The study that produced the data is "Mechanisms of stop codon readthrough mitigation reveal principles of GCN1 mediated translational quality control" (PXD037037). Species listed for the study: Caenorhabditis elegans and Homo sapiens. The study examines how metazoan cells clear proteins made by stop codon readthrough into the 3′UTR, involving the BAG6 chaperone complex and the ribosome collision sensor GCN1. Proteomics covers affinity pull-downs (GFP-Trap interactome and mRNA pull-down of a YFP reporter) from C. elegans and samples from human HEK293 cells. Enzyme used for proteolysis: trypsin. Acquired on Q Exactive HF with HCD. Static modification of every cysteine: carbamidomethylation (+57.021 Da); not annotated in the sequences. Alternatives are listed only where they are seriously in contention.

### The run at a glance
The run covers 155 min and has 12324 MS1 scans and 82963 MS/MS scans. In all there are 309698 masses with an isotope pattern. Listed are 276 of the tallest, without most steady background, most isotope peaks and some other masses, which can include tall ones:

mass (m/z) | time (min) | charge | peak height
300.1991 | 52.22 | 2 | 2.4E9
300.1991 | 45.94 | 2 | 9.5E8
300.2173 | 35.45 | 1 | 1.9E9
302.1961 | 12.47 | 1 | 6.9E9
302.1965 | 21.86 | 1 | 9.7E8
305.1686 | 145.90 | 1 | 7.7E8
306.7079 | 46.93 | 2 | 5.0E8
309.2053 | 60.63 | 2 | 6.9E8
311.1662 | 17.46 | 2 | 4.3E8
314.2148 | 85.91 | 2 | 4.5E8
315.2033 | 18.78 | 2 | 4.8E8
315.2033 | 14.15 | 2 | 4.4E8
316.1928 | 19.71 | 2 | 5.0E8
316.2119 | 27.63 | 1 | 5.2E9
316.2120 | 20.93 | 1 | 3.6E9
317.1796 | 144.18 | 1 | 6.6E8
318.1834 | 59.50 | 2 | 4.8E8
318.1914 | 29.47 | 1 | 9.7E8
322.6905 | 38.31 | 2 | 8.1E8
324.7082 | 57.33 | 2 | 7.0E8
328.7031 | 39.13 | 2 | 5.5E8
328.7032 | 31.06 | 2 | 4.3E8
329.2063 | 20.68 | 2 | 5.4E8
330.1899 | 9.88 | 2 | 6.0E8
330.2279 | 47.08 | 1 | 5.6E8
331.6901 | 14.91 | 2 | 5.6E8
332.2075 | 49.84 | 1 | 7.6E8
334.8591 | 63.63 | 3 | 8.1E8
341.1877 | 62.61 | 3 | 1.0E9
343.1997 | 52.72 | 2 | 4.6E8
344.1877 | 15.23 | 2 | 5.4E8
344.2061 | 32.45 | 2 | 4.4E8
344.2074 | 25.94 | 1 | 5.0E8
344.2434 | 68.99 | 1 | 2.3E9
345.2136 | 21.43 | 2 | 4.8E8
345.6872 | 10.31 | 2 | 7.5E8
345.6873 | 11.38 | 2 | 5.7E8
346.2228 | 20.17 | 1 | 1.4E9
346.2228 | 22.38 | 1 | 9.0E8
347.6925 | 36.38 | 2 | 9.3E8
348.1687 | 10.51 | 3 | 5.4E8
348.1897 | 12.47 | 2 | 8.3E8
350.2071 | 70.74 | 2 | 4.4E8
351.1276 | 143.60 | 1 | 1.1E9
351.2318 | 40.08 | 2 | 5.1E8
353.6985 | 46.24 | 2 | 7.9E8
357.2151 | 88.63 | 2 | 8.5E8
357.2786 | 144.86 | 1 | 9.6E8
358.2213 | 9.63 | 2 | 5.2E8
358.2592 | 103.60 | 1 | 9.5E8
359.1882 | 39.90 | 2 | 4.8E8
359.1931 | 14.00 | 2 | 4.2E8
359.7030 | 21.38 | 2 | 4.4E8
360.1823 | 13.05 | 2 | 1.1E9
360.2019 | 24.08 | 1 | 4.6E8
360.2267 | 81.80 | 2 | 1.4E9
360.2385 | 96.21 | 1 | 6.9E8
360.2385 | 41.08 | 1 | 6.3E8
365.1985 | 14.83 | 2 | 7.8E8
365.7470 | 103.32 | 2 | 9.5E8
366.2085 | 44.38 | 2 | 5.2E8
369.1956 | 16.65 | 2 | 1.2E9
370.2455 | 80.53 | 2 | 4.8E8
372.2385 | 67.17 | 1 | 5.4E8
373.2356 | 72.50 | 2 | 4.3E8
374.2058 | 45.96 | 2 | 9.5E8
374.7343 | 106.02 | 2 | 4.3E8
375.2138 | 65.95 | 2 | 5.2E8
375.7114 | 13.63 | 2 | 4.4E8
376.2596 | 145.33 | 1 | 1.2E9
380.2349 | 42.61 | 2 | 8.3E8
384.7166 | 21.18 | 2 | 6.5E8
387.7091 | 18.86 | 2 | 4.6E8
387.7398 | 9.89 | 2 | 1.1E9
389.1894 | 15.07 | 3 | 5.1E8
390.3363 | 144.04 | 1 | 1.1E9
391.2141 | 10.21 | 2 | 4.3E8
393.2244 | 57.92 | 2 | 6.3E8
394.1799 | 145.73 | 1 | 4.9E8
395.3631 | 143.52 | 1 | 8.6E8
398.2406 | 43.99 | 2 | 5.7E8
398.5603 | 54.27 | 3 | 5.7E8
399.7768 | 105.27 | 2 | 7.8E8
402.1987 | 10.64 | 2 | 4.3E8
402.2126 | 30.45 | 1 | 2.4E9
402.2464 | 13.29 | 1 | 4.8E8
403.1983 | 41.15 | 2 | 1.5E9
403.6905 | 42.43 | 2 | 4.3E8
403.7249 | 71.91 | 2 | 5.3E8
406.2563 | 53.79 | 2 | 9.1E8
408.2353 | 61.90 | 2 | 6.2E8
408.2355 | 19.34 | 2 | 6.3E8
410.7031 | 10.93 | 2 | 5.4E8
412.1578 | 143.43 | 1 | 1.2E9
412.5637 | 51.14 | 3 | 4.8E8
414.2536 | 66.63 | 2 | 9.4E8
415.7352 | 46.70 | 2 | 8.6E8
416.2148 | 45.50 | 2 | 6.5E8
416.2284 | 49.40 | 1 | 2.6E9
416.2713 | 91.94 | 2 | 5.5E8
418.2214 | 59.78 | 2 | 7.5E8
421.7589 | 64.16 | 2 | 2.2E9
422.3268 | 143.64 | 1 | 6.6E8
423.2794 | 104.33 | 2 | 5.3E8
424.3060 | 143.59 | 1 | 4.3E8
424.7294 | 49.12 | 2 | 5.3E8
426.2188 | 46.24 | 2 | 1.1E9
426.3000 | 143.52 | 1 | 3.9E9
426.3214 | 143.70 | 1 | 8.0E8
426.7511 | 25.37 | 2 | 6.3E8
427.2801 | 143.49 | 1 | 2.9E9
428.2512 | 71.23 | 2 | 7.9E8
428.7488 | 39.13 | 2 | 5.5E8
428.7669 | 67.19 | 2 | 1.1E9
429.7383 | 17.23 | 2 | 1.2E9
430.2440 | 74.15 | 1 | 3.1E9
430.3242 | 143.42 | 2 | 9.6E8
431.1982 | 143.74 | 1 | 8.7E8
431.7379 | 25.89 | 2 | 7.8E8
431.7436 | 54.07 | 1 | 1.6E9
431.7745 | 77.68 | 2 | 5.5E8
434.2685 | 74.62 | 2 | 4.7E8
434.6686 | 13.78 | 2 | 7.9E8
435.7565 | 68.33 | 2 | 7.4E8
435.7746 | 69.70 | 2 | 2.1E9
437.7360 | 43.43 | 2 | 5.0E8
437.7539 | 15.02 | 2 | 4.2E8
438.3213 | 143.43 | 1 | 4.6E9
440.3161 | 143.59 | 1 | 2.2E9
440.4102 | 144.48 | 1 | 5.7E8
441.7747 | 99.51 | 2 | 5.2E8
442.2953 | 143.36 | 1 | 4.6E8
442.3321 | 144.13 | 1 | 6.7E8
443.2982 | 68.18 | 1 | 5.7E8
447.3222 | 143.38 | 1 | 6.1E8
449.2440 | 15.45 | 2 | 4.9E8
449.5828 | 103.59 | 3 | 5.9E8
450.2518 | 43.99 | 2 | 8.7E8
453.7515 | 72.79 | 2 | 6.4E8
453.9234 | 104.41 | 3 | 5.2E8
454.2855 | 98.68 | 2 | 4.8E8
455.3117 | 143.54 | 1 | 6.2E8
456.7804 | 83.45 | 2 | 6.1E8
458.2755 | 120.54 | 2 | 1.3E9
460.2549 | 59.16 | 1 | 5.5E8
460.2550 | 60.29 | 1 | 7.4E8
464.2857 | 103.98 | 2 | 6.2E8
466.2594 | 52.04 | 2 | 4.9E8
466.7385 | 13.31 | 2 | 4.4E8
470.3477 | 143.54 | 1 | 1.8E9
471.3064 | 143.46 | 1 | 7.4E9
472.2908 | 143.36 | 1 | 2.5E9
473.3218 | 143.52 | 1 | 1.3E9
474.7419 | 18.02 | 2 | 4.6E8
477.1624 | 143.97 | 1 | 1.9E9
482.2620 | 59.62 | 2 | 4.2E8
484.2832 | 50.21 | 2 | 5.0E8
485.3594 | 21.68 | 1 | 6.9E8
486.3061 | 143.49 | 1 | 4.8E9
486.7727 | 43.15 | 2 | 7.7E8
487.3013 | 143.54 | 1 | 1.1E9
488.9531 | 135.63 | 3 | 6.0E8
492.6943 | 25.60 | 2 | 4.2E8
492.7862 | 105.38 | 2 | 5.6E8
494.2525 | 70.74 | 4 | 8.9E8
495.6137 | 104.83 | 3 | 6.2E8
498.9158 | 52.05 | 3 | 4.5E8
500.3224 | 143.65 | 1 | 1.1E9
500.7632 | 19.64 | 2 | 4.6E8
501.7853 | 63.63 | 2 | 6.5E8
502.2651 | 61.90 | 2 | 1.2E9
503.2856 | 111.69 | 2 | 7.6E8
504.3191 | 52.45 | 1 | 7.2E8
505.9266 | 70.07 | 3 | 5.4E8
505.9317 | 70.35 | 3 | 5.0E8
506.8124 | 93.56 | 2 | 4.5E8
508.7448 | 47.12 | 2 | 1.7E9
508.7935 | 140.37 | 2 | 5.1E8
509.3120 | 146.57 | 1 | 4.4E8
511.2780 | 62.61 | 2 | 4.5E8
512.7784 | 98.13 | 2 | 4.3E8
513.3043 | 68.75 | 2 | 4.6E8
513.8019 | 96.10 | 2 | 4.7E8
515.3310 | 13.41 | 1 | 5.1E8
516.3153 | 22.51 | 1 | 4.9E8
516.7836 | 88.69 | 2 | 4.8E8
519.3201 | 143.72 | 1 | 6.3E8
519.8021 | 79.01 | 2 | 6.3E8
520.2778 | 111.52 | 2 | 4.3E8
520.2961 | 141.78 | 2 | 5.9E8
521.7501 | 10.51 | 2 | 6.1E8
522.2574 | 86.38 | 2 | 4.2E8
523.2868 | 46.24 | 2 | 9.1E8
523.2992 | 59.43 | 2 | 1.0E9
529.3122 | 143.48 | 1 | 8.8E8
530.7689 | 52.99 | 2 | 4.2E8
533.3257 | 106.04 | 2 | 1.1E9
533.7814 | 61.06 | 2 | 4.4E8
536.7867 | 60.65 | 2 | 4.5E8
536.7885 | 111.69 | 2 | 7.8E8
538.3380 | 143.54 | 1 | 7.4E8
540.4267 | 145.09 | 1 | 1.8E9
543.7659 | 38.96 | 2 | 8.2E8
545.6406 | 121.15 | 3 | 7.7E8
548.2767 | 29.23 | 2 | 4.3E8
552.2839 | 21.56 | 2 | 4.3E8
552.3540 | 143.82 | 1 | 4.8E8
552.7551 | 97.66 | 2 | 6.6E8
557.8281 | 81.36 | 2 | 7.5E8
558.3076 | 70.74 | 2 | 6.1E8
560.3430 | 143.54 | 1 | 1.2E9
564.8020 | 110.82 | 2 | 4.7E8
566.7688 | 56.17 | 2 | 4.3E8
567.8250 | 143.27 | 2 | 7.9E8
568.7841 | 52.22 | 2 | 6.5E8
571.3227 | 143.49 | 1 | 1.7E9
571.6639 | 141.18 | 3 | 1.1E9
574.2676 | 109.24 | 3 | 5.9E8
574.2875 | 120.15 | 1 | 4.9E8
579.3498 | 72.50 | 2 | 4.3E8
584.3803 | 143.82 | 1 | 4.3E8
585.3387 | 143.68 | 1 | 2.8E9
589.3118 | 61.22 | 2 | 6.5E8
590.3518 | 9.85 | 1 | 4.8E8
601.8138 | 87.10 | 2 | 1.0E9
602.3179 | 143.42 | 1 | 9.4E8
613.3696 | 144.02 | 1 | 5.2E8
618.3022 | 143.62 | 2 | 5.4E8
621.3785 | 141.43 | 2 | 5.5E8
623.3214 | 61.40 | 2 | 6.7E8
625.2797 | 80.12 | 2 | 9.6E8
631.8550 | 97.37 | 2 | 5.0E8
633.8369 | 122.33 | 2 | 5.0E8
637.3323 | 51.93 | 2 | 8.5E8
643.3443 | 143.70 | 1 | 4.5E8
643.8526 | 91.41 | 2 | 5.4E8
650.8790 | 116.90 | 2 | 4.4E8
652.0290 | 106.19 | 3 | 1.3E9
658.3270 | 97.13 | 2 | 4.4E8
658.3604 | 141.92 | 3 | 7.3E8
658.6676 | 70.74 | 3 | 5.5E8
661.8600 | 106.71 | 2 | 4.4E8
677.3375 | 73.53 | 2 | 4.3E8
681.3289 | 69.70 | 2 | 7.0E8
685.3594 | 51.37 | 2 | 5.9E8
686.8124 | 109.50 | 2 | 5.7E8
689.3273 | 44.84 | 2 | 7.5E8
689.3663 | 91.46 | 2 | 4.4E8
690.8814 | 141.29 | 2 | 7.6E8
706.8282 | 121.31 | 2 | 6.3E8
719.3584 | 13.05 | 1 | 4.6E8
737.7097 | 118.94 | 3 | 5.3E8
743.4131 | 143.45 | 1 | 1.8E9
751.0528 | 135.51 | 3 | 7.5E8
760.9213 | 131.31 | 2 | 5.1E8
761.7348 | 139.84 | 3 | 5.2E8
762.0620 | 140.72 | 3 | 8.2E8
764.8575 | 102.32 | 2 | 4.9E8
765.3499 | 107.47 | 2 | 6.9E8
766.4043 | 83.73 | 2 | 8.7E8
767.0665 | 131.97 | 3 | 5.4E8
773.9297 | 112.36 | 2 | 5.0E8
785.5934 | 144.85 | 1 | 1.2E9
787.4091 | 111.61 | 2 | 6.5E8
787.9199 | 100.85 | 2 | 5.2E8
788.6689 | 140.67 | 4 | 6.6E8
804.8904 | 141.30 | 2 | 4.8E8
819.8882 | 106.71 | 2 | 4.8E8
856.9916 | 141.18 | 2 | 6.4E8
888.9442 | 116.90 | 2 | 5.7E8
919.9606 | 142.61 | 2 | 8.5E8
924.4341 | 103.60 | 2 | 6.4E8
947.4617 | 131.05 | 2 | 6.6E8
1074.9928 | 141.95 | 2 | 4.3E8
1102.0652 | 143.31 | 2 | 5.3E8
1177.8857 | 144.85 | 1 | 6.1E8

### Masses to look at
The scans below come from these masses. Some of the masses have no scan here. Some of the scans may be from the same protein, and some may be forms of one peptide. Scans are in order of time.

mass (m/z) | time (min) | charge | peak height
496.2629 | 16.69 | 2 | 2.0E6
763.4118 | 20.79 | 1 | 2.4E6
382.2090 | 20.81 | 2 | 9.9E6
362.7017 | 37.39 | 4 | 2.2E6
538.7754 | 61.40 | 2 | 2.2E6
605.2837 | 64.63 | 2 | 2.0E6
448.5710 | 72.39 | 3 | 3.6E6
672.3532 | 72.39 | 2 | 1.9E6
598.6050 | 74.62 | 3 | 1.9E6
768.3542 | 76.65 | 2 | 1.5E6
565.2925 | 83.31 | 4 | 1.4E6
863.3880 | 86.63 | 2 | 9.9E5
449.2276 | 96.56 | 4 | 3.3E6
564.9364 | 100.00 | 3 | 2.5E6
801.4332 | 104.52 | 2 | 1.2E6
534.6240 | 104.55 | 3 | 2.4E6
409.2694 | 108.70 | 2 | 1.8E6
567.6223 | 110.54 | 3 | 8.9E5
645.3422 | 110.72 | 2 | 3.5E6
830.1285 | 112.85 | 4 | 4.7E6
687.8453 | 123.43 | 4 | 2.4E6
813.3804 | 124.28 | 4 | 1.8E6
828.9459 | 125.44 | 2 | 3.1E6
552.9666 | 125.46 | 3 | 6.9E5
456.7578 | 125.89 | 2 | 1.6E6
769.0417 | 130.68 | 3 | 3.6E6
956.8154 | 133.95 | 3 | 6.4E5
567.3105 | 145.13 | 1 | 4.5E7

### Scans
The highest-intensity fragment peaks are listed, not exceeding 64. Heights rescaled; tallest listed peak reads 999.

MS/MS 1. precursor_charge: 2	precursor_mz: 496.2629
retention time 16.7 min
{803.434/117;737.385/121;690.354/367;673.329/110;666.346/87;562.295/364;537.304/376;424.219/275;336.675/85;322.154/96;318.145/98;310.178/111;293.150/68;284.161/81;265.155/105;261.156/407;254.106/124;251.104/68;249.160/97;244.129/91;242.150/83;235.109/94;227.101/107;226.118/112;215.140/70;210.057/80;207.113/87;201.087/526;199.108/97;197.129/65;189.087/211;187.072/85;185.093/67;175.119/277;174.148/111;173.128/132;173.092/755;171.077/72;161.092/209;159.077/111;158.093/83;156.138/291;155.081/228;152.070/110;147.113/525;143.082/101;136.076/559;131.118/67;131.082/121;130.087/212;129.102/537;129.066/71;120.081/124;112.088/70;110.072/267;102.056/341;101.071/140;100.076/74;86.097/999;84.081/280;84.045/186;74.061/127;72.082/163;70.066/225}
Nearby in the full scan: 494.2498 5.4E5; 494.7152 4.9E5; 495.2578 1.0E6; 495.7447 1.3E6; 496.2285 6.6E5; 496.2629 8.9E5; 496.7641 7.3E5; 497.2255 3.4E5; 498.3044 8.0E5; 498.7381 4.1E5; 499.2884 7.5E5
Peptide call: TSIQTQSAR
Chance of being right: 99%
Alternative assignments: none close
From: RSD-2 domain-containing protein (rsd-2, Q9XUE3)
Peak annotations:
* 175.119 = y1
* 562.295 = y5
* 690.354 = y6
* 803.434 = y7
* 189.087 = b2
* 158.093 = y1-NH3
* 673.329 = y6-NH3
* 336.675 = y6-H2O++
* 171.077 = b2-H2O
* 284.161 = b3-H2O
* 74.061 = a1
* 161.092 = a2
* 84.045 = Imm-Q-NH3
* 86.097 = Imm-L/I
* 101.071 = Imm-Q
* 112.088 = Imm-R-NH3

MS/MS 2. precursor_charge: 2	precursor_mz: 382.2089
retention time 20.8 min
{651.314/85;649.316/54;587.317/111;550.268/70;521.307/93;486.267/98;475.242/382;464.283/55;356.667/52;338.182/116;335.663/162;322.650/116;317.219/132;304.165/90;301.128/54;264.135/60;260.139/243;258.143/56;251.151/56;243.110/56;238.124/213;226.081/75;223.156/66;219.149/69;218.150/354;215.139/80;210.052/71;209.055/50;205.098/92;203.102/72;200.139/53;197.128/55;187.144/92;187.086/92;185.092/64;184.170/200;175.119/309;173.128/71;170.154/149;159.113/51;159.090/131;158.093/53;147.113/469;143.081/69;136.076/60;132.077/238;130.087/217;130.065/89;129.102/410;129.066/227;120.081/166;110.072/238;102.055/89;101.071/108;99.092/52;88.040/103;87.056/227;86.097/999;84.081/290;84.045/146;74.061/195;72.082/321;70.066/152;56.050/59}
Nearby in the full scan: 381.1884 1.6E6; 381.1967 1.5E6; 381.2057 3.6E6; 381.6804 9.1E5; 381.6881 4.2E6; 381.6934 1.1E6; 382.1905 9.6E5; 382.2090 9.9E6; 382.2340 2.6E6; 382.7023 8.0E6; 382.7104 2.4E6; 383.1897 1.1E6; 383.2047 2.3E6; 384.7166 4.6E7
Peptide call: NQGFVAK
Chance of being right: 98%
Alternative assignments: none close
From: Uncharacterized protein (CELE_F18C5.10, Q8MQ73)
Peak annotations:
* 147.113 = y1
* 218.150 = y2
* 317.219 = y3
* 464.283 = y4
* 521.307 = y5
* 243.110 = b2
* 129.102 = y1-H2O
* 130.087 = y1-NH3
* 200.139 = y2-H2O
* 226.081 = b2-NH3
* 87.056 = a1
* 304.165 = int GFV
* 72.082 = Imm-V
* 84.045 = Imm-Q-NH3
* 84.081 = Imm-K-NH3
* 101.071 = Imm-Q
* 120.081 = Imm-F

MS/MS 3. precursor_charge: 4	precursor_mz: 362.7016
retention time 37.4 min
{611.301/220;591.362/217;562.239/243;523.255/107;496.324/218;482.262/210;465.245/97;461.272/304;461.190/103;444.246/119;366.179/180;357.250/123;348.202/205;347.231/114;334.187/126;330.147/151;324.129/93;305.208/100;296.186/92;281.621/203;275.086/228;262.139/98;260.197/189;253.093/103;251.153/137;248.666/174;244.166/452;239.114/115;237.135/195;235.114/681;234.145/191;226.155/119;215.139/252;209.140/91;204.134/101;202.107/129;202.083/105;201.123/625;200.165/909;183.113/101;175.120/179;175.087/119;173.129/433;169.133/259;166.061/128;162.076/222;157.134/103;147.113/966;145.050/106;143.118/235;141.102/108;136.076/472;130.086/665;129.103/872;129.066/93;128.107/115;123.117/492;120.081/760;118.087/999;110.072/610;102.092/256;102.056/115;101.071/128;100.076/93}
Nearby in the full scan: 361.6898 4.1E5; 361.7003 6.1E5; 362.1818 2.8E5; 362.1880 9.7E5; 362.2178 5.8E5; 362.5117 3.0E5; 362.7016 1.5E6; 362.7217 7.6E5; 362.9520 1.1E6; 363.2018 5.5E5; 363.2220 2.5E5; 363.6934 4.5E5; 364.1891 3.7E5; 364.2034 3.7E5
Peptide call: VTHAHDPVPHLPK
Chance of being right: 90%
Alternative assignments: none close
From: Fungal lipase-type domain-containing protein (CELE_T21H3.1, H2KZV5)
Peak annotations:
* 147.113 = y1
* 244.166 = y2
* 357.250 = y3
* 591.362 = y5
* 296.186 = y5++
* 201.123 = b2
* 129.103 = y1-H2O
* 130.086 = y1-NH3
* 226.155 = y2-H2O
* 183.113 = b2-H2O
* 173.129 = a2
* 324.129 = int AHD
* 334.187 = int VPH
* 348.202 = int PHL
* 461.190 = int HAHD
* 110.072 = Imm-H

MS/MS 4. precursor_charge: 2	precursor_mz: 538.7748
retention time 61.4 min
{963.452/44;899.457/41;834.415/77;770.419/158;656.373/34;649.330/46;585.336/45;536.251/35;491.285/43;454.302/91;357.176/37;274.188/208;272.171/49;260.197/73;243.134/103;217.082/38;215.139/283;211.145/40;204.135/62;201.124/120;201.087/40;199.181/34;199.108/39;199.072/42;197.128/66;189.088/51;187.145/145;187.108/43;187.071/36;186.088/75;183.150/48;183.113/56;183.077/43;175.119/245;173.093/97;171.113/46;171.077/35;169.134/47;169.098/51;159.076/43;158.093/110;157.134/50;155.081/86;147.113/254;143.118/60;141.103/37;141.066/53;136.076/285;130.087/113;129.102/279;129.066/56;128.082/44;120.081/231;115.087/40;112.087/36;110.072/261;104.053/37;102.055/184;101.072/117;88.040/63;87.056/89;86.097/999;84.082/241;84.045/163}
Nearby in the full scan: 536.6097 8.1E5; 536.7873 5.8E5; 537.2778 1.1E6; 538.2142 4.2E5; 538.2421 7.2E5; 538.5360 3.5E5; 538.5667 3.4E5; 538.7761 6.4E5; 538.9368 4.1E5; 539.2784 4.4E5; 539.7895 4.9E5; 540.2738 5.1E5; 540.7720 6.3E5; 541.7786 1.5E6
Peptide call: IENALM(ox)DVR
Chance of being right: 99%
Alternative assignments: none close
From: Transmembrane and coiled-coil domains protein 2 (C15H9.4, Q18025)
Peak annotations:
* 175.119 = y1
* 274.188 = y2
* 536.251 = y4
* 649.330 = y5
* 834.415 = y7
* 963.452 = y8
* 243.134 = b2
* 357.176 = b3
* 158.093 = y1-NH3
* 585.336 = y5-CH4SO
* 656.373 = y6-CH4SO
* 770.419 = y7-CH4SO
* 899.457 = y8-CH4SO
* 215.139 = a2
* 84.045 = Imm-E-H2O
* 86.097 = Imm-L/I
* 87.056 = Imm-N
* 88.040 = Imm-D
* 102.055 = Imm-E
* 104.053 = Imm-M
* 112.087 = Imm-R-NH3

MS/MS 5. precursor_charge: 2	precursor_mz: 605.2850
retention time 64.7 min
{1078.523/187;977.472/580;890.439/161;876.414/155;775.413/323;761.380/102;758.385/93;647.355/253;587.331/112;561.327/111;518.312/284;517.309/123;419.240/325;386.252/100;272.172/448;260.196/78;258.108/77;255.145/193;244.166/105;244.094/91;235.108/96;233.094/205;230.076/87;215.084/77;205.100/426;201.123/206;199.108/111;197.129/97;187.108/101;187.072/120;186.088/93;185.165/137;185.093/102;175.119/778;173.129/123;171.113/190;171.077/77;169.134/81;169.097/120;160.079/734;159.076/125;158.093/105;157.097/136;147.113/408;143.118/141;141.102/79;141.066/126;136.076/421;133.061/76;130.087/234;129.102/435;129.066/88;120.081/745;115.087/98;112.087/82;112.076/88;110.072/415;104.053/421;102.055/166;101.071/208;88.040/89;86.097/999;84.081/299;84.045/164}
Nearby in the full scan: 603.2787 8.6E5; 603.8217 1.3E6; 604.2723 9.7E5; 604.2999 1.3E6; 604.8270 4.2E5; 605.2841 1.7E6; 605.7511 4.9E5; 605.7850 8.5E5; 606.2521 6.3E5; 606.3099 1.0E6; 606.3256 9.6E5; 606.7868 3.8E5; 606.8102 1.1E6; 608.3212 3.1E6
Peptide call: MTSDQEVFPR
Chance of being right: 99%
Alternative assignments: none close
From: snRNA-activating protein complex subunit 3 (CELE_K04B12.2, O45656)
Peak annotations:
* 175.119 = y1
* 272.172 = y2
* 419.240 = y3
* 518.312 = y4
* 647.355 = y5
* 775.413 = y6
* 890.439 = y7
* 977.472 = y8
* 1078.523 = y9
* 233.094 = b2
* 158.093 = y1-NH3
* 255.145 = y2-NH3
* 758.385 = y6-NH3
* 215.084 = b2-H2O
* 205.100 = a2
* 244.094 = int DQ
* 258.108 = int QE
* 84.045 = Imm-E-H2O
* 88.040 = Imm-D
* 101.071 = Imm-Q
* 102.055 = Imm-E
* 104.053 = Imm-M
* 112.087 = Imm-R-NH3
* 120.081 = Imm-F

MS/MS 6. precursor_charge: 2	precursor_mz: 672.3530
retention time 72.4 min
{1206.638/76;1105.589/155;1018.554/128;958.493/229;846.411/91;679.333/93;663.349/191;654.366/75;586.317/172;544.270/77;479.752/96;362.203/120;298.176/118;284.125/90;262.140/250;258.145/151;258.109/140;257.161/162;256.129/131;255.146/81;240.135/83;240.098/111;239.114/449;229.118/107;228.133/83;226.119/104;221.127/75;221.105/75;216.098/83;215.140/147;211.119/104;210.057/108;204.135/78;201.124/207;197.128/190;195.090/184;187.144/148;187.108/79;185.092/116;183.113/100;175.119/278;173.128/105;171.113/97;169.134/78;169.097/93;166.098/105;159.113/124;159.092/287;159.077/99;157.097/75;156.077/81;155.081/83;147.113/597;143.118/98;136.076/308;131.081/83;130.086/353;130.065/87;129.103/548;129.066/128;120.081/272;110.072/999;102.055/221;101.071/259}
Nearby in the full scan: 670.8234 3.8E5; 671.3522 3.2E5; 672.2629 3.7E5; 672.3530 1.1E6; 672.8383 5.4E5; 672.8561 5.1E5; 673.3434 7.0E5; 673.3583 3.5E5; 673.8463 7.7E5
Peptide call: HTSPVFAELSQK
Chance of being right: 90%
Alternative assignments: none close
From: Thioredoxin-related transmembrane protein 2 homolog (C35D10.10, Q18484)
Peak annotations:
* 147.113 = y1
* 362.203 = y3
* 1018.554 = y9
* 1105.589 = y10
* 1206.638 = y11
* 239.114 = b2
* 129.103 = y1-H2O
* 130.086 = y1-NH3
* 257.161 = y2-H2O
* 258.145 = y2-NH3
* 586.317 = y5-H2O
* 221.105 = b2-H2O
* 211.119 = a2
* 663.349 = precursor-H2O++
* 101.071 = Imm-Q
* 102.055 = Imm-E
* 110.072 = Imm-H
* 120.081 = Imm-F

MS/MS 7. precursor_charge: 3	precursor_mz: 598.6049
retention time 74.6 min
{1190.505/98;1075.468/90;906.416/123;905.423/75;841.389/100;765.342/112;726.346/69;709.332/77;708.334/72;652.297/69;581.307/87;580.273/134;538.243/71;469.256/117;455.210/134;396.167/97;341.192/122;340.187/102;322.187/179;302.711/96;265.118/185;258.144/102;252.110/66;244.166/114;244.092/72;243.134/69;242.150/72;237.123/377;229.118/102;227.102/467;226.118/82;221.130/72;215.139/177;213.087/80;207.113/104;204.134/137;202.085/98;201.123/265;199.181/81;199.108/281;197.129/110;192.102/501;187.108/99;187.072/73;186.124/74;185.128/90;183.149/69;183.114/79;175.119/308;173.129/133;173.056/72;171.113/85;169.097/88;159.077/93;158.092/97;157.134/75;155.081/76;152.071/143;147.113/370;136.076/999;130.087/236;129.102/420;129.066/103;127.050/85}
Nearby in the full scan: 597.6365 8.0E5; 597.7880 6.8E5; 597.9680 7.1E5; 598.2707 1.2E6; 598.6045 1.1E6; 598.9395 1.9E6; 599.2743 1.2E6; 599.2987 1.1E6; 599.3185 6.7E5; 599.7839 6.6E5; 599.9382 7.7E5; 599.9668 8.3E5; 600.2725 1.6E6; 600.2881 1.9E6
Peptide call: YTPELDSFDQEQHGK
Chance of being right: 99%
Alternative assignments: none close
From: Plus3 domain-containing protein (B0041.8, Q95R19)
Peak annotations:
* 147.113 = y1
* 204.134 = y2
* 341.192 = y3
* 469.256 = y4
* 726.346 = y6
* 841.389 = y7
* 1075.468 = y9
* 538.243 = y9++
* 1190.505 = y10
* 652.297 = y11++
* 765.342 = y13++
* 265.118 = b2
* 129.102 = y1-H2O
* 130.087 = y1-NH3
* 186.124 = y2-H2O
* 187.108 = y2-NH3
* 580.273 = y5-H2O
* 708.334 = y6-H2O
* 709.332 = y6-NH3
* 237.123 = a2
* 340.187 = int PEL
* 455.210 = int PELD
* 136.076 = Imm-Y

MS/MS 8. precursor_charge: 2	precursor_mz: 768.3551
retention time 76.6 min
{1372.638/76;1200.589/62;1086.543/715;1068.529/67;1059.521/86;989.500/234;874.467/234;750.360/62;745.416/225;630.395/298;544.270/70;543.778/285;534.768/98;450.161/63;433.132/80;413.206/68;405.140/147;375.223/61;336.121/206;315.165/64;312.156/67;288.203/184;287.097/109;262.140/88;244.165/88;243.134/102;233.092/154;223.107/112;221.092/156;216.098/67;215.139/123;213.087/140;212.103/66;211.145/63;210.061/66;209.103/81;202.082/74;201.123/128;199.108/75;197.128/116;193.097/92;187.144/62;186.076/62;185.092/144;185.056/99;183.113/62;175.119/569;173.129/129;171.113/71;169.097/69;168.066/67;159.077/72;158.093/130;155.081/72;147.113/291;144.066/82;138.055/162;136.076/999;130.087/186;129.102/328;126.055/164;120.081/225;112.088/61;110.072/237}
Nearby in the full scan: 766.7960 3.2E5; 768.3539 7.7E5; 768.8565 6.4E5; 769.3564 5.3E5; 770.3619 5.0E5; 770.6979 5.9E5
Peptide call: YGDNPDEDTQILR
Chance of being right: 99%
Alternative assignments: none close
From: Uncharacterized oxidoreductase dhs-5 (dhs-5, Q10130)
Peak annotations:
* 175.119 = y1
* 288.203 = y2
* 630.395 = y5
* 745.416 = y6
* 874.467 = y7
* 989.500 = y8
* 1086.543 = y9
* 543.778 = y9++
* 1200.589 = y10
* 1372.638 = y12
* 221.092 = b2
* 336.121 = b3
* 450.161 = b4
* 158.093 = y1-NH3
* 1068.529 = y9-H2O
* 534.768 = y9-H2O++
* 433.132 = b4-NH3
* 193.097 = a2
* 185.092 = int PD-CO
* 212.103 = int NP
* 213.087 = int PD
* 287.097 = int GDN
* 112.088 = Imm-R-NH3
* 136.076 = Imm-Y

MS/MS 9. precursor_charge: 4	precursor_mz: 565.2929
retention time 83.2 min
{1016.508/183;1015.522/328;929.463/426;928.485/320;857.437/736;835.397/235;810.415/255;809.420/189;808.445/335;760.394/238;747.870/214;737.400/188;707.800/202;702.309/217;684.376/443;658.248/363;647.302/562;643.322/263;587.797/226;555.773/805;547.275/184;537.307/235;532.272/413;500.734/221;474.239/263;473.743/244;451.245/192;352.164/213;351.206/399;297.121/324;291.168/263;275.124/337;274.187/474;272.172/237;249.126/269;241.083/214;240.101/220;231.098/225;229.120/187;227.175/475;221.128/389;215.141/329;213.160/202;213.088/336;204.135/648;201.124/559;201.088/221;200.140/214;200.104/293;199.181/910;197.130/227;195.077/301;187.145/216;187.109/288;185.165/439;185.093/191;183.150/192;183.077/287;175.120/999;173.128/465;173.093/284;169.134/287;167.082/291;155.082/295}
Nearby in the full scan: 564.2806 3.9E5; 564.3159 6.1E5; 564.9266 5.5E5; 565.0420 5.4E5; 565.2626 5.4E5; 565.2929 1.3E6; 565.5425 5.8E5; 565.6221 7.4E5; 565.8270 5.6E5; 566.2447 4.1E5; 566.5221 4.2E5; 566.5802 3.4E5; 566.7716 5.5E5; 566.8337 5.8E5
Peptide call: ILTFIHEHNHSAPIDEEVR isolated at M+1
Chance of being right: 99%
Alternative assignments: none close
From: FLYWCH transcription factor 1 (flh-1, Q9XWR1)
Peak annotations:
* 175.120 = y1
* 274.187 = y2
* 532.272 = y4
* 647.302 = y5
* 760.394 = y6
* 857.437 = y7
* 928.485 = y8
* 1015.522 = y9
* 835.397 = y14++
* 227.175 = b2
* 199.181 = a2

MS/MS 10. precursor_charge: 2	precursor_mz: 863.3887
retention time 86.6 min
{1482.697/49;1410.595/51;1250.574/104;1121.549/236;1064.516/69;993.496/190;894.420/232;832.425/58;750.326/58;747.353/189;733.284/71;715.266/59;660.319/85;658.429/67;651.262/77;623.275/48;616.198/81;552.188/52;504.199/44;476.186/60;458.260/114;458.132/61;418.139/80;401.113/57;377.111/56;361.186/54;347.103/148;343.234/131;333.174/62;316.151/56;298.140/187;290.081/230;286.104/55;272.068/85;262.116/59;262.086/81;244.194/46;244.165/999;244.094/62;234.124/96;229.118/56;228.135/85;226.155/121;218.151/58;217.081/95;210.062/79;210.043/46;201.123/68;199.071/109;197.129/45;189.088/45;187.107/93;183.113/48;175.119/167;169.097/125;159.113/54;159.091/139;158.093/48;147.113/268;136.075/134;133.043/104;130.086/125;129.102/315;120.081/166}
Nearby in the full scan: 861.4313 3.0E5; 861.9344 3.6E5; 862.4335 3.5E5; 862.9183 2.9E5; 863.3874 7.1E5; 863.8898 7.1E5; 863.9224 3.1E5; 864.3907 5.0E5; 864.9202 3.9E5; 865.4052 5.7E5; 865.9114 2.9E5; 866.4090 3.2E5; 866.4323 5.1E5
Peptide call: VSECEGAVFSSDDVPK
Chance of being right: 99%
Alternative assignments: none close
From: RSD-2 domain-containing protein (rsd-2, Q9XUE3)
Peak annotations:
* 147.113 = y1
* 244.165 = y2
* 343.234 = y3
* 458.260 = y4
* 660.319 = y6
* 747.353 = y7
* 894.420 = y8
* 993.496 = y9
* 1064.516 = y10
* 1121.549 = y11
* 187.107 = b2
* 316.151 = b3
* 476.186 = b4
* 733.284 = b7
* 129.102 = y1-H2O
* 130.086 = y1-NH3
* 226.155 = y2-H2O
* 169.097 = b2-H2O
* 298.140 = b3-H2O
* 715.266 = b7-H2O
* 159.113 = a2
* 189.088 = int SE-CO
* 197.129 = int VP
* 199.071 = int SE-H2O
* 217.081 = int SE
* 228.135 = int GAV
* 262.086 = int EC-CO
* 272.068 = int EC-H2O
* 290.081 = int EC
* 347.103 = int CEG
* 377.111 = int SEC
* 418.139 = int CEGA
* 120.081 = Imm-F
* 133.043 = Imm-C(cam)

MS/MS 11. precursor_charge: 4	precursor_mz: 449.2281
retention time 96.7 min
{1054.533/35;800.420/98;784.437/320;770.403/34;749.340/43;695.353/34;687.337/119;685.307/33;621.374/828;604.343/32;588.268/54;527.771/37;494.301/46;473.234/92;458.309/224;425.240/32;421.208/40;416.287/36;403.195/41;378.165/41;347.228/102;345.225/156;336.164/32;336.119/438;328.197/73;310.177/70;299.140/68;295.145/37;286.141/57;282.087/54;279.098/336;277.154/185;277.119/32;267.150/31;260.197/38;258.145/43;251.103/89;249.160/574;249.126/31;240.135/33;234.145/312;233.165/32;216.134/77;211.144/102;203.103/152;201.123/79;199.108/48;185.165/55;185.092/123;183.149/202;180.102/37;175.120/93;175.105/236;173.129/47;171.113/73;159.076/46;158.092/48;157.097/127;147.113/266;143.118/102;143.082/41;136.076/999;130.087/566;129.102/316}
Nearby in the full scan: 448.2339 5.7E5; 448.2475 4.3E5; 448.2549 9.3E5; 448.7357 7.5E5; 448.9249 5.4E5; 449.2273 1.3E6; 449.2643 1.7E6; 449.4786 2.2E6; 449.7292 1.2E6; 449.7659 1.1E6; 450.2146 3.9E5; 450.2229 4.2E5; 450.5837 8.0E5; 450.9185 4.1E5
Peptide call: TTTTPTHHFEFFLSK
Chance of being right: 99%
Alternative assignments: none close
From: FLYWCH transcription factor 1 (flh-1, Q9XWR1)
Peak annotations:
* 147.113 = y1
* 234.145 = y2
* 347.228 = y3
* 494.301 = y4
* 770.403 = y6
* 1054.533 = y8
* 527.771 = y8++
* 695.353 = y11++
* 203.103 = b2
* 129.102 = y1-H2O
* 130.087 = y1-NH3
* 216.134 = y2-H2O
* 185.092 = b2-H2O
* 286.141 = b3-H2O
* 175.105 = a2
* 336.164 = int PTH
* 749.340 = int PTHHFE

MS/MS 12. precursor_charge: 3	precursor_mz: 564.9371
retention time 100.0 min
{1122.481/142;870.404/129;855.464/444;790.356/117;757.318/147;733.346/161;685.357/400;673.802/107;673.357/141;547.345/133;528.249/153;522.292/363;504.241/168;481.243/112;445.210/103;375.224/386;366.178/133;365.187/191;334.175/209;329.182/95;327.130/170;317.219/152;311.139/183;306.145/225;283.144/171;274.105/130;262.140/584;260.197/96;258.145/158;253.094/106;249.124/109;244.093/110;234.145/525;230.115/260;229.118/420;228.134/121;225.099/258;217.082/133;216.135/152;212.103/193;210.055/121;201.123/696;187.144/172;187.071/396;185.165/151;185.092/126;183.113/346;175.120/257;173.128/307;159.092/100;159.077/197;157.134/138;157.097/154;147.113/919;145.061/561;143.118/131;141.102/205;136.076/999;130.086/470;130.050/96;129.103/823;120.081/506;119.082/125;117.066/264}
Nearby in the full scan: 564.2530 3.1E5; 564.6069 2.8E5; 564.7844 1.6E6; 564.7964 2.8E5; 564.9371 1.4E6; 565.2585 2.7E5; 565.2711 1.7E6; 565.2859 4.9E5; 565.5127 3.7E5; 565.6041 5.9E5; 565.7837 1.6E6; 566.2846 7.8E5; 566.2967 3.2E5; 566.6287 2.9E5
Peptide call: LDTQLDHLNDYMSK
Chance of being right: 99%
Alternative assignments: none close
From: Bublin coiled-coil protein (bbln-1, Q18012)
Peak annotations:
* 147.113 = y1
* 234.145 = y2
* 365.187 = y3
* 528.249 = y4
* 757.318 = y6
* 870.404 = y7
* 1122.481 = y9
* 790.356 = y13++
* 229.118 = b2
* 129.103 = y1-H2O
* 130.086 = y1-NH3
* 216.135 = y2-H2O
* 673.802 = y11-NH3++
* 201.123 = a2
* 366.178 = int LDH
* 136.076 = Imm-Y

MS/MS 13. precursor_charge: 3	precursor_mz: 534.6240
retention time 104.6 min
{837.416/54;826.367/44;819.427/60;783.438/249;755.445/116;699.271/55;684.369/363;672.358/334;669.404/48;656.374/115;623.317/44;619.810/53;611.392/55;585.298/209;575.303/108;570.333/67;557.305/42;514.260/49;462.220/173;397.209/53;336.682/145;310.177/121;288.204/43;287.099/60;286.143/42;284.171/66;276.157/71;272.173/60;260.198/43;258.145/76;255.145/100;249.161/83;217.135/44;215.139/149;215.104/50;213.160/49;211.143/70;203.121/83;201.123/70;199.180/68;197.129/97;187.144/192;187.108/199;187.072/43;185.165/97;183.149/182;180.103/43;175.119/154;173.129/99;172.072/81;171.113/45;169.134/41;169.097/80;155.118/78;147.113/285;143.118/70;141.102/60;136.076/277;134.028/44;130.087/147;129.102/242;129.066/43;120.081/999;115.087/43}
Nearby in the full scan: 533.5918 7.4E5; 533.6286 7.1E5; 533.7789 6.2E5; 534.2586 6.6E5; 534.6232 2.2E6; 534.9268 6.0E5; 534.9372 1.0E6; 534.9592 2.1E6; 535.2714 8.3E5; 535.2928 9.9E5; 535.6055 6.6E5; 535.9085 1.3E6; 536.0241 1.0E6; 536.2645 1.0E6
Peptide call: ERVEAVVFPIGEEK
Chance of being right: 99%
Alternative assignments: none close
From: TBC1 domain family member 23 (tbc-1, Q93534)
Peak annotations:
* 147.113 = y1
* 276.157 = y2
* 462.220 = y4
* 575.303 = y5
* 672.358 = y6
* 336.682 = y6++
* 819.427 = y7
* 514.260 = b4
* 585.298 = b5
* 684.369 = b6
* 783.438 = b7
* 129.102 = y1-H2O
* 130.087 = y1-NH3
* 258.145 = y2-H2O
* 557.305 = a5
* 656.374 = a6
* 755.445 = a7
* 143.118 = int AV-CO
* 171.113 = int AV
* 183.149 = int PI-CO
* 187.072 = int GE
* 211.143 = int PI
* 397.209 = int PIGE
* 120.081 = Imm-F

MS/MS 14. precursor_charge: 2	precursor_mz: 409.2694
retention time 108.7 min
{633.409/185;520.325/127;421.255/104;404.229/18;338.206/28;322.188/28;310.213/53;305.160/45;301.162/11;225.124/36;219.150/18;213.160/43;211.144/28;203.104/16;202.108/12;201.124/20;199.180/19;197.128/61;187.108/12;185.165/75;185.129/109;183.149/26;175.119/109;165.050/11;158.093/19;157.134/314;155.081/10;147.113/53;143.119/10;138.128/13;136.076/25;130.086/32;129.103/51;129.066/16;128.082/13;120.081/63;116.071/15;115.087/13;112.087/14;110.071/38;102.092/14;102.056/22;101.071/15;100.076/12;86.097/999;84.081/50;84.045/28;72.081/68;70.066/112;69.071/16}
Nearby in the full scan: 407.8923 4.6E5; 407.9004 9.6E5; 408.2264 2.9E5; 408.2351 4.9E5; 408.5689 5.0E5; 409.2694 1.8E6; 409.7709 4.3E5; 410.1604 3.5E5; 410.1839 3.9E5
Peptide call: AIIVVFR
Chance of being right: 98%
Alternative assignments: none close
From: Fungal lipase-type domain-containing protein (CELE_T21H3.1, H2KZV5)
Peak annotations:
* 175.119 = y1
* 322.188 = y2
* 421.255 = y3
* 520.325 = y4
* 633.409 = y5
* 185.129 = b2
* 158.093 = y1-NH3
* 305.160 = y2-NH3
* 404.229 = y3-NH3
* 157.134 = a2
* 185.165 = int IV-CO
* 213.160 = int IV
* 72.081 = Imm-V
* 86.097 = Imm-L/I
* 112.087 = Imm-R-NH3
* 120.081 = Imm-F

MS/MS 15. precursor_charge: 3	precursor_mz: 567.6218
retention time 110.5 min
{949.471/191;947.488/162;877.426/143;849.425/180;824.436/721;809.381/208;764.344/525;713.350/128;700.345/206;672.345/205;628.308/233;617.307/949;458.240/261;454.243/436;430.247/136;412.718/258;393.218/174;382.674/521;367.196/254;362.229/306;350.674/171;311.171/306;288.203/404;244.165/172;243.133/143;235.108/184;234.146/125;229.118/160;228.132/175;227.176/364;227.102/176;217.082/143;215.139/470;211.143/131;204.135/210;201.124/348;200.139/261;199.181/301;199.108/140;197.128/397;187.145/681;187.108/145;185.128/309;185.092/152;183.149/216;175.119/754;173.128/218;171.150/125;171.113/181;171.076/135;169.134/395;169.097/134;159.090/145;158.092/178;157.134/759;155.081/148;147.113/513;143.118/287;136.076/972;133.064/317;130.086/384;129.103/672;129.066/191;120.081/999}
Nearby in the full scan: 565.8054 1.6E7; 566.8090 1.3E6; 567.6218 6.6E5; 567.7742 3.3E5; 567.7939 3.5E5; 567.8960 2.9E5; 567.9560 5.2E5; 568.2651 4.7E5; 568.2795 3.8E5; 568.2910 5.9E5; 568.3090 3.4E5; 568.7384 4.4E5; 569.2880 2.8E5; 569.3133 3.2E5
Peptide call: ARPEYM(ox)LPVNFYGK
Chance of being right: 99%
Alternative assignments: none close
From: Alpha-1,4 glucan phosphorylase (pygl-1, Q9N5U1)
Peak annotations:
* 147.113 = y1
* 204.135 = y2
* 367.196 = y3
* 628.308 = y5
* 824.436 = y7
* 412.718 = y7++
* 454.243 = b4
* 617.307 = b5
* 764.344 = b6
* 382.674 = b6++
* 877.426 = b7
* 129.103 = y1-H2O
* 130.086 = y1-NH3
* 187.108 = y2-NH3
* 700.345 = b6-CH4SO
* 849.425 = a7
* 311.171 = int PVN
* 458.240 = int PVNF
* 120.081 = Imm-F
* 136.076 = Imm-Y

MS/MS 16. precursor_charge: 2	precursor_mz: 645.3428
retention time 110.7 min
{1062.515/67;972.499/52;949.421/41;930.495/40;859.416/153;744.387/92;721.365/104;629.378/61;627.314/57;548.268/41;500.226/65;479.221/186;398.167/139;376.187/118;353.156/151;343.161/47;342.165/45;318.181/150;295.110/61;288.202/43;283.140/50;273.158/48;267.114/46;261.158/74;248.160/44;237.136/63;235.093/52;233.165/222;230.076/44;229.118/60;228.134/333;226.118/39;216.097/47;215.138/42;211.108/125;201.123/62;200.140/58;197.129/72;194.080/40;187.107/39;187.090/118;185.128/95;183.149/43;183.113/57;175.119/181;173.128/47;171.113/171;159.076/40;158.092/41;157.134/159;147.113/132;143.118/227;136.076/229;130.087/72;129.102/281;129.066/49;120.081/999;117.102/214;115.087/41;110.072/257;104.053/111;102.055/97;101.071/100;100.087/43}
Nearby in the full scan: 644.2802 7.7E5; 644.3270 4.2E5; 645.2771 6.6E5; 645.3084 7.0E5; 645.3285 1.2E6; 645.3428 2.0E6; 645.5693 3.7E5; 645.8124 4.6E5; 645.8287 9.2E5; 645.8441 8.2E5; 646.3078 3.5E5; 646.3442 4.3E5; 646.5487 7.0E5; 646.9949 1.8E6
Peptide call: GIFIDVPGQDTK
Chance of being right: 99%
Alternative assignments: none close
From: Plus3 domain-containing protein (B0041.8, Q95R19)
Peak annotations:
* 147.113 = y1
* 248.160 = y2
* 548.268 = y5
* 744.387 = y7
* 859.416 = y8
* 972.499 = y9
* 171.113 = b2
* 318.181 = b3
* 129.102 = y1-H2O
* 130.087 = y1-NH3
* 627.314 = y6-H2O
* 143.118 = a2
* 283.140 = int PGQ
* 376.187 = int FID
* 398.167 = int PGQD
* 101.071 = Imm-Q
* 120.081 = Imm-F

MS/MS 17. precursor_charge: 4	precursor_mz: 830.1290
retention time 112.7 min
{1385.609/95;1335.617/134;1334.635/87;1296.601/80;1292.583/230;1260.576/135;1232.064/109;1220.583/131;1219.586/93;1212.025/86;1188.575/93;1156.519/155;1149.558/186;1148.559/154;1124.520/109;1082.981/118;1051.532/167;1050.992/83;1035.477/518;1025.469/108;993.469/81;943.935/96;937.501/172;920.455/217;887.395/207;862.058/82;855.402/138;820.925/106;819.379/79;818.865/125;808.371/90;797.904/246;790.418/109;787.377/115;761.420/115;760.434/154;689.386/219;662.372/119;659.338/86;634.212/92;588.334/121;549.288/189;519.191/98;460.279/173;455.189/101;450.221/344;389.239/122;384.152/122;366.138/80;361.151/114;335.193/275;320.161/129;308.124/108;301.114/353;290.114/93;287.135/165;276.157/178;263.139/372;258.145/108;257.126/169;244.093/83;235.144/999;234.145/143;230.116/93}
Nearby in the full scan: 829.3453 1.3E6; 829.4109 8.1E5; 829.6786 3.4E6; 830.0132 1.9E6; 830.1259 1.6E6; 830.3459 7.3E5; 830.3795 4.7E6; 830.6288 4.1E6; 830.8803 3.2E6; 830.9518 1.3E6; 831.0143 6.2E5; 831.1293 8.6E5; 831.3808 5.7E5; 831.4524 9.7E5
Peptide call: VYGSAANAGSQFDYIHGM(ox)DEHNFQLVDTSK
Chance of being right: 95%
Alternative assignments: none close
From: Eukaryotic translation initiation factor 3 subunit D (eif-3.D, P30642)
Peak annotations:
* 234.145 = y2
* 335.193 = y3
* 450.221 = y4
* 549.288 = y5
* 662.372 = y6
* 937.501 = y8
* 1051.532 = y9
* 818.865 = y14++
* 887.395 = y15++
* 943.935 = y16++
* 1025.469 = y17++
* 1082.981 = y18++
* 1156.519 = y19++
* 1292.583 = y22++
* 862.058 = y22+++
* 263.139 = b2
* 320.161 = b3
* 855.402 = y15-CH4SO++
* 993.469 = y17-CH4SO++
* 1050.992 = y18-CH4SO++
* 1124.520 = y19-CH4SO++
* 1212.025 = y20-NH3++
* 1260.576 = y22-CH4SO++
* 235.144 = a2
* 230.116 = int SAA
* 257.126 = int AAN
* 287.135 = int GSAA
* 290.114 = int YGS-H2O
* 308.124 = int YGS

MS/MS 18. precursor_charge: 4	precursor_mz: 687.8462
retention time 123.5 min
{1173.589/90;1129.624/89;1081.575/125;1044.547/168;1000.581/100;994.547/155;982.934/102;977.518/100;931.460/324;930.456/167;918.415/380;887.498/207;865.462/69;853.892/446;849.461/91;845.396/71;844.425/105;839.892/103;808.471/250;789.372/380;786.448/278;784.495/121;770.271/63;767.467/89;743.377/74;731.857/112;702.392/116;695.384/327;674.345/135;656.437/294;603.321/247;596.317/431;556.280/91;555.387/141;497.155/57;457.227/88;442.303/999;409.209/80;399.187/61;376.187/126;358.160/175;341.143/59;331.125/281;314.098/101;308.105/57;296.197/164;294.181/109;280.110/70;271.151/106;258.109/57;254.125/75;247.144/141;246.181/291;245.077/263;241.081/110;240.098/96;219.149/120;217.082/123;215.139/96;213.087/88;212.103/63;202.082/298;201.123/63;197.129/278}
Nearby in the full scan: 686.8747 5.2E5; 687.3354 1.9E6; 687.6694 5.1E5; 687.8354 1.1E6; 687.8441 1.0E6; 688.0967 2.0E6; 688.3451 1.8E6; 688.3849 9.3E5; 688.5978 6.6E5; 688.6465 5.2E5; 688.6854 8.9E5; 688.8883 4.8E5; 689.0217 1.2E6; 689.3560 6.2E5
Peptide call: NRPIDVIWSHEDDEEEQTIPVVK
Chance of being right: 99%
Alternative assignments: none close
From: Uncharacterized protein (CELE_F18C5.10, Q8MQ73)
Peak annotations:
* 246.181 = y2
* 442.303 = y4
* 555.387 = y5
* 656.437 = y6
* 784.495 = y7
* 271.151 = b2
* 596.317 = b5
* 695.384 = b6
* 808.471 = b7
* 994.547 = b8
* 1081.575 = b9
* 674.345 = b11++
* 731.857 = b12++
* 789.372 = b13++
* 853.892 = b14++
* 918.415 = b15++
* 982.934 = b16++
* 767.467 = y7-NH3
* 254.125 = b2-NH3
* 977.518 = b8-NH3
* 197.129 = int PV
* 215.139 = int TI
* 217.082 = int ED-CO
* 240.098 = int EQ-H2O
* 245.077 = int ED
* 258.109 = int EQ
* 296.197 = int PVV

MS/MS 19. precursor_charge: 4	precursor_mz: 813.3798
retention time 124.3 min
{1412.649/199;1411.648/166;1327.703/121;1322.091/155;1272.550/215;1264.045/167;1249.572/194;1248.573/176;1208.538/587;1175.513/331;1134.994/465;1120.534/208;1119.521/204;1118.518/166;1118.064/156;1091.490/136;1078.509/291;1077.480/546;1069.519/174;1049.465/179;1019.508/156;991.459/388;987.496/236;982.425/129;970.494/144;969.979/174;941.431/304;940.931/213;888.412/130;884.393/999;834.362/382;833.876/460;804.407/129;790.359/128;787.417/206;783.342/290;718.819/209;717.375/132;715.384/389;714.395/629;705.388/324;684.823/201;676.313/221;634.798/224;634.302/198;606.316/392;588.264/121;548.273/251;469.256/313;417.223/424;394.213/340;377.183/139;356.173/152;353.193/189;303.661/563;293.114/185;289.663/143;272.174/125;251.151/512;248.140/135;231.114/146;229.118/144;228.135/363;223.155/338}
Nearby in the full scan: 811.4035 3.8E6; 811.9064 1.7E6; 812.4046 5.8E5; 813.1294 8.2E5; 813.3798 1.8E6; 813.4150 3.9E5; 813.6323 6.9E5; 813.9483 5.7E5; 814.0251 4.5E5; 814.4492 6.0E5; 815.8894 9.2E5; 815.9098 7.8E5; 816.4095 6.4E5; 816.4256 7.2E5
Peptide call: HLFAHVQFDGDTITTEFEEEDERQQAR isolated at M+2
Chance of being right: 99%
Alternative assignments: none close
From: RNA polymerase II-associated factor 1 homolog (pafo-1, P90783)
Peak annotations:
* 787.417 = y6
* 394.213 = y6++
* 718.819 = y11++
* 783.342 = y12++
* 833.876 = y13++
* 884.393 = y14++
* 940.931 = y15++
* 991.459 = y16++
* 1077.480 = y18++
* 1134.994 = y19++
* 1208.538 = y20++
* 1272.550 = y21++
* 1322.091 = y22++
* 251.151 = b2
* 469.256 = b4
* 606.316 = b5
* 303.661 = b5++
* 705.388 = b6
* 353.193 = b6++
* 417.223 = b7++
* 548.273 = b9++
* 634.302 = b11++
* 684.823 = b12++
* 1264.045 = y21-NH3++
* 1078.509 = b9-NH3
* 1249.572 = b11-H2O
* 676.313 = b12-NH3++
* 223.155 = a2
* 228.135 = int VQ
* 356.173 = int FAH
* 634.798 = b11++ isotope
* 941.431 = y15++ isotope

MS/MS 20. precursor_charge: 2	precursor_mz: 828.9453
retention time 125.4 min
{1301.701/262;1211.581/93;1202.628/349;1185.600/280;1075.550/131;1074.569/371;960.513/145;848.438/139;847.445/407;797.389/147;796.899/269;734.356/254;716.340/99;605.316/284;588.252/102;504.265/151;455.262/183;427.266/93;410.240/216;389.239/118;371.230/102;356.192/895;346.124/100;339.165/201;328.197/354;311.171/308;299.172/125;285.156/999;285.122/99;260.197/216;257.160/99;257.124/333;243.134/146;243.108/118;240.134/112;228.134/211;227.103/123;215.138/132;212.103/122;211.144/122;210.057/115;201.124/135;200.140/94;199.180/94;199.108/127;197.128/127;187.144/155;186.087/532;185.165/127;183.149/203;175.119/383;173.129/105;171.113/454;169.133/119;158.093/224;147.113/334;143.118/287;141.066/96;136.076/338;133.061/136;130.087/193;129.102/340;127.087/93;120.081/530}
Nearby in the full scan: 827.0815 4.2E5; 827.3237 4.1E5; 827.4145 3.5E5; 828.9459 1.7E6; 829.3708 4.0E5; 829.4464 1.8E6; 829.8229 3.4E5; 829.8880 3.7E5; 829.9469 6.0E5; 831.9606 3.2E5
Peptide call: VANAVQNILETDEIK
Chance of being right: 99%
Alternative assignments: none close
From: snRNA-activating protein complex subunit 3 (CELE_K04B12.2, O45656)
Peak annotations:
* 147.113 = y1
* 260.197 = y2
* 389.239 = y3
* 504.265 = y4
* 605.316 = y5
* 734.356 = y6
* 847.445 = y7
* 960.513 = y8
* 1074.569 = y9
* 1202.628 = y10
* 1301.701 = y11
* 171.113 = b2
* 285.156 = b3
* 356.192 = b4
* 455.262 = b5
* 129.102 = y1-H2O
* 130.087 = y1-NH3
* 371.230 = y3-H2O
* 716.340 = y6-H2O
* 1185.600 = y10-NH3
* 339.165 = b4-NH3
* 143.118 = a2
* 257.160 = a3
* 328.197 = a4
* 427.266 = a5
* 158.093 = int AN-CO
* 186.087 = int AN
* 200.140 = int VQ-CO
* 215.138 = int LE-CO
* 228.134 = int VQ
* 243.108 = int QN
* 243.134 = int LE
* 257.124 = int ANA
* 299.172 = int AVQ
* 346.124 = int ETD

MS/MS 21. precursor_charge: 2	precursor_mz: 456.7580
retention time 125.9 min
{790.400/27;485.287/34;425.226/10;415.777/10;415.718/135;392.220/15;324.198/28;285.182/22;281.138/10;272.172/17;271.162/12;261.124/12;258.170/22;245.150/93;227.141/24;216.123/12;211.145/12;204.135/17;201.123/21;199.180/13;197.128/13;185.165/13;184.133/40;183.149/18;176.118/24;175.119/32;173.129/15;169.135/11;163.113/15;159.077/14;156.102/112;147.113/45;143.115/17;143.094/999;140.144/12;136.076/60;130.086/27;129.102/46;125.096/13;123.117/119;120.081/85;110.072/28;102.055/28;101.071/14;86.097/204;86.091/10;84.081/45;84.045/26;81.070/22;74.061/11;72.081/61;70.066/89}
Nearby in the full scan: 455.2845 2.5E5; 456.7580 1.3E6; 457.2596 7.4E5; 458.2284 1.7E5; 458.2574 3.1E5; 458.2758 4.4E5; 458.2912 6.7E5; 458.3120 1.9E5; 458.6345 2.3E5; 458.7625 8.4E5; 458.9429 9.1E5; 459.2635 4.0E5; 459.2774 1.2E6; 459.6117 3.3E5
Peptide call: no confident match

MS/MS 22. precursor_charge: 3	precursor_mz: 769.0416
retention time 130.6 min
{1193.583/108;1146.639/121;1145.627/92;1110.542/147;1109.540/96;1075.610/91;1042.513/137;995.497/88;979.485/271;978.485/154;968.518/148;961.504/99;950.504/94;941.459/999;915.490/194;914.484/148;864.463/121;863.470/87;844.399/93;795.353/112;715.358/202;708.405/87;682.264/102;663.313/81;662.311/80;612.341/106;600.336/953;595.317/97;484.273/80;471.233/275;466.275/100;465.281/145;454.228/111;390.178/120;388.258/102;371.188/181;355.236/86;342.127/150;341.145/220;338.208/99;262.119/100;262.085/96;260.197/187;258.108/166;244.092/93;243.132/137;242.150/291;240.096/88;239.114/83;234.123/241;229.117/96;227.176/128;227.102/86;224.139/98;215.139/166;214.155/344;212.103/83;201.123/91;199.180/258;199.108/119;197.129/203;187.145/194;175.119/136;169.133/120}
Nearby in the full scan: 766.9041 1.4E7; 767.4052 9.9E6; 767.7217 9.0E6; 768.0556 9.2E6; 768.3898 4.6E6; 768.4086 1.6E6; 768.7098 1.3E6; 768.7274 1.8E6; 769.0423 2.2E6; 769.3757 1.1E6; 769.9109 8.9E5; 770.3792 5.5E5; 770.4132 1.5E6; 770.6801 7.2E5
Peptide call: QIIEQIEGGM(ox)FTPEDPDQLK isolated at M+1
Chance of being right: 99%
Alternative assignments: none close
From: Alpha-1,4 glucan phosphorylase (pygl-1, Q9N5U1)
Peak annotations:
* 260.197 = y2
* 388.258 = y3
* 600.336 = y5
* 715.358 = y6
* 844.399 = y7
* 941.459 = y8
* 471.233 = y8++
* 1042.513 = y9
* 242.150 = b2
* 355.236 = b3
* 484.273 = b4
* 612.341 = b5
* 968.518 = b9
* 224.139 = b2-H2O
* 338.208 = b3-NH3
* 595.317 = b5-NH3
* 708.405 = b6-NH3
* 950.504 = b9-H2O
* 214.155 = a2
* 199.108 = int TP
* 199.180 = int II-CO
* 227.102 = int PE
* 227.176 = int II
* 240.096 = int EQ-H2O
* 244.092 = int DQ
* 258.108 = int EQ
* 262.085 = int GGM(ox)
* 341.145 = int PDQ
* 342.127 = int PED
* 454.228 = int PDQL
* 682.264 = int PEDPDQ

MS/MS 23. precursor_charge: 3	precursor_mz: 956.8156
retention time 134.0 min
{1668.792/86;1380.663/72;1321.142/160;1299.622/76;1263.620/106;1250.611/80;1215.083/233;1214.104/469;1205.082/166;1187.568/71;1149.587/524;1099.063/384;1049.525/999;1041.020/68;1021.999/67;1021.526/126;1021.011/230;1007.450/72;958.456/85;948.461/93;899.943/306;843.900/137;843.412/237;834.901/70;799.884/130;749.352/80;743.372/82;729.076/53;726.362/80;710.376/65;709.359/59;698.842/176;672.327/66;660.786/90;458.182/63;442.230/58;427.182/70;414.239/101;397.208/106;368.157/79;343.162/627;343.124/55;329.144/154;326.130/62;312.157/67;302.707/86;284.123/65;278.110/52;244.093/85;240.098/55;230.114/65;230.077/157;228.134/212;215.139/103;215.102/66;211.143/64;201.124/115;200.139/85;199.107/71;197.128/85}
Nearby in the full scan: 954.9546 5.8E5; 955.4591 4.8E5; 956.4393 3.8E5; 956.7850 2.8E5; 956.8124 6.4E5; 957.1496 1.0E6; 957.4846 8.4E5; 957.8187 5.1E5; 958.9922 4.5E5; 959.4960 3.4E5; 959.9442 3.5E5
Peptide call: LNDVETVGEIISTTPSTSSVESSGFRR
Chance of being right: 90%
Alternative assignments: none close
From: Plus3 domain-containing protein (B0041.8, Q95R19)
Peak annotations:
* 1299.622 = y12
* 698.842 = y13++
* 799.884 = y15++
* 843.412 = y16++
* 899.943 = y17++
* 1021.011 = y19++
* 1049.525 = y20++
* 1099.063 = y21++
* 1149.587 = y22++
* 1214.104 = y23++
* 1263.620 = y24++
* 1321.142 = y25++
* 228.134 = b2
* 343.162 = b3
* 442.230 = b4
* 672.327 = b6
* 1668.792 = y16-NH3
* 834.901 = y16-NH3++
* 1041.020 = y20-NH3++
* 1205.082 = y23-H2O++
* 326.130 = b3-NH3
* 200.139 = a2
* 199.107 = int TP
* 201.124 = int TV
* 215.102 = int DV
* 230.077 = int ND
* 329.144 = int NDV

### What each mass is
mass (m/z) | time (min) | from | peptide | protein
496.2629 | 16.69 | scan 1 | TSIQTQSAR | rsd-2
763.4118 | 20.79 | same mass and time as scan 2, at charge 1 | NQGFVAK | Uncharacterized protein (Q8MQ73)
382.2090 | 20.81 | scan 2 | NQGFVAK | Uncharacterized protein (Q8MQ73)
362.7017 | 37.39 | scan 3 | VTHAHDPVPHLPK | Fungal lipase-type domain-containing protein (H2KZV5)
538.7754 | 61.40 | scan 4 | IENALM(ox)DVR | C15H9.4
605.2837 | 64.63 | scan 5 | MTSDQEVFPR | snRNA-activating protein complex subunit 3 (O45656)
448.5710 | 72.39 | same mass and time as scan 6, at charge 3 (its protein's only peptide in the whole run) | HTSPVFAELSQK | C35D10.10 (rests on one peptide)
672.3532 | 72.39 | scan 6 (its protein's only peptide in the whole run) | HTSPVFAELSQK | C35D10.10 (rests on one peptide)
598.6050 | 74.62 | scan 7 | YTPELDSFDQEQHGK | Plus3 domain-containing protein (Q95R19)
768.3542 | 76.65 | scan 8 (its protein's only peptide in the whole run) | YGDNPDEDTQILR | dhs-5 (rests on one peptide)
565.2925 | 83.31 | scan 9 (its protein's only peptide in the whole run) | ILTFIHEHNHSAPIDEEVR isolated at M+1 | flh-1 (rests on one peptide)
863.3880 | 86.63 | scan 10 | VSECEGAVFSSDDVPK | rsd-2
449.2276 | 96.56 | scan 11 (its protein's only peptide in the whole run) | TTTTPTHHFEFFLSK | flh-1 (rests on one peptide)
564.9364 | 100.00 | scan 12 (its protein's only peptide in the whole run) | LDTQLDHLNDYMSK | bbln-1 (rests on one peptide)
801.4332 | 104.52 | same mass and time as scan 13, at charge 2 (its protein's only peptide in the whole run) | ERVEAVVFPIGEEK | tbc-1 (rests on one peptide)
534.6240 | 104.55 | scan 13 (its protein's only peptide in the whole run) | ERVEAVVFPIGEEK | tbc-1 (rests on one peptide)
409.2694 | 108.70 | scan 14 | AIIVVFR | Fungal lipase-type domain-containing protein (H2KZV5)
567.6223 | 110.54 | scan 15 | ARPEYM(ox)LPVNFYGK | pygl-1
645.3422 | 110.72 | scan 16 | GIFIDVPGQDTK | Plus3 domain-containing protein (Q95R19)
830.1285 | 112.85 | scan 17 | VYGSAANAGSQFDYIHGM(ox)DEHNFQLVDTSK | eif-3.D
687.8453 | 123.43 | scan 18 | NRPIDVIWSHEDDEEEQTIPVVK | Uncharacterized protein (Q8MQ73)
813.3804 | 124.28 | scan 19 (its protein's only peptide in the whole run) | HLFAHVQFDGDTITTEFEEEDERQQAR isolated at M+2 | pafo-1 (rests on one peptide)
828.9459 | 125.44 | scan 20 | VANAVQNILETDEIK | snRNA-activating protein complex subunit 3 (O45656)
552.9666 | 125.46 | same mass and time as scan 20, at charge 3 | VANAVQNILETDEIK | snRNA-activating protein complex subunit 3 (O45656)
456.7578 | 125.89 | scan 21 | unlabelled | -
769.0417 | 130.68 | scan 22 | QIIEQIEGGM(ox)FTPEDPDQLK isolated at M+1 | pygl-1
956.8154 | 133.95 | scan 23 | LNDVETVGEIISTTPSTSSVESSGFRR | Plus3 domain-containing protein (Q95R19)
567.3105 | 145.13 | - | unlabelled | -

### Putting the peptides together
- Scans 1 and 10: 2 peptides of RSD-2 domain-containing protein (rsd-2, Q9XUE3). These scans cover residues 522-546 of its 1319 residues.
- Scans 2 and 18: 2 peptides of Uncharacterized protein (CELE_F18C5.10, Q8MQ73). These scans cover residues 14-43 of its 292 residues.
- Scans 3 and 14: 2 peptides of Fungal lipase-type domain-containing protein (CELE_T21H3.1, H2KZV5). These scans cover residues 98-104 and 224-236 of its 305 residues.
- Scans 5 and 20: 2 peptides of snRNA-activating protein complex subunit 3 (CELE_K04B12.2, O45656). These scans cover residues 64-78 and 192-201 of its 420 residues.
- Scans 7, 16 and 23: 3 peptides of Plus3 domain-containing protein (B0041.8, Q95R19). These scans cover residues 41-67, 155-169 and 183-194 of its 199 residues.
- Scans 9 and 11: 2 peptides of FLYWCH transcription factor 1 (flh-1, Q9XWR1). These scans cover residues 183-201 and 409-423 of its 507 residues.
- Scans 15 and 22: 2 peptides of Alpha-1,4 glucan phosphorylase (pygl-1, Q9N5U1). These scans cover residues 227-240 and 778-797 of its 882 residues.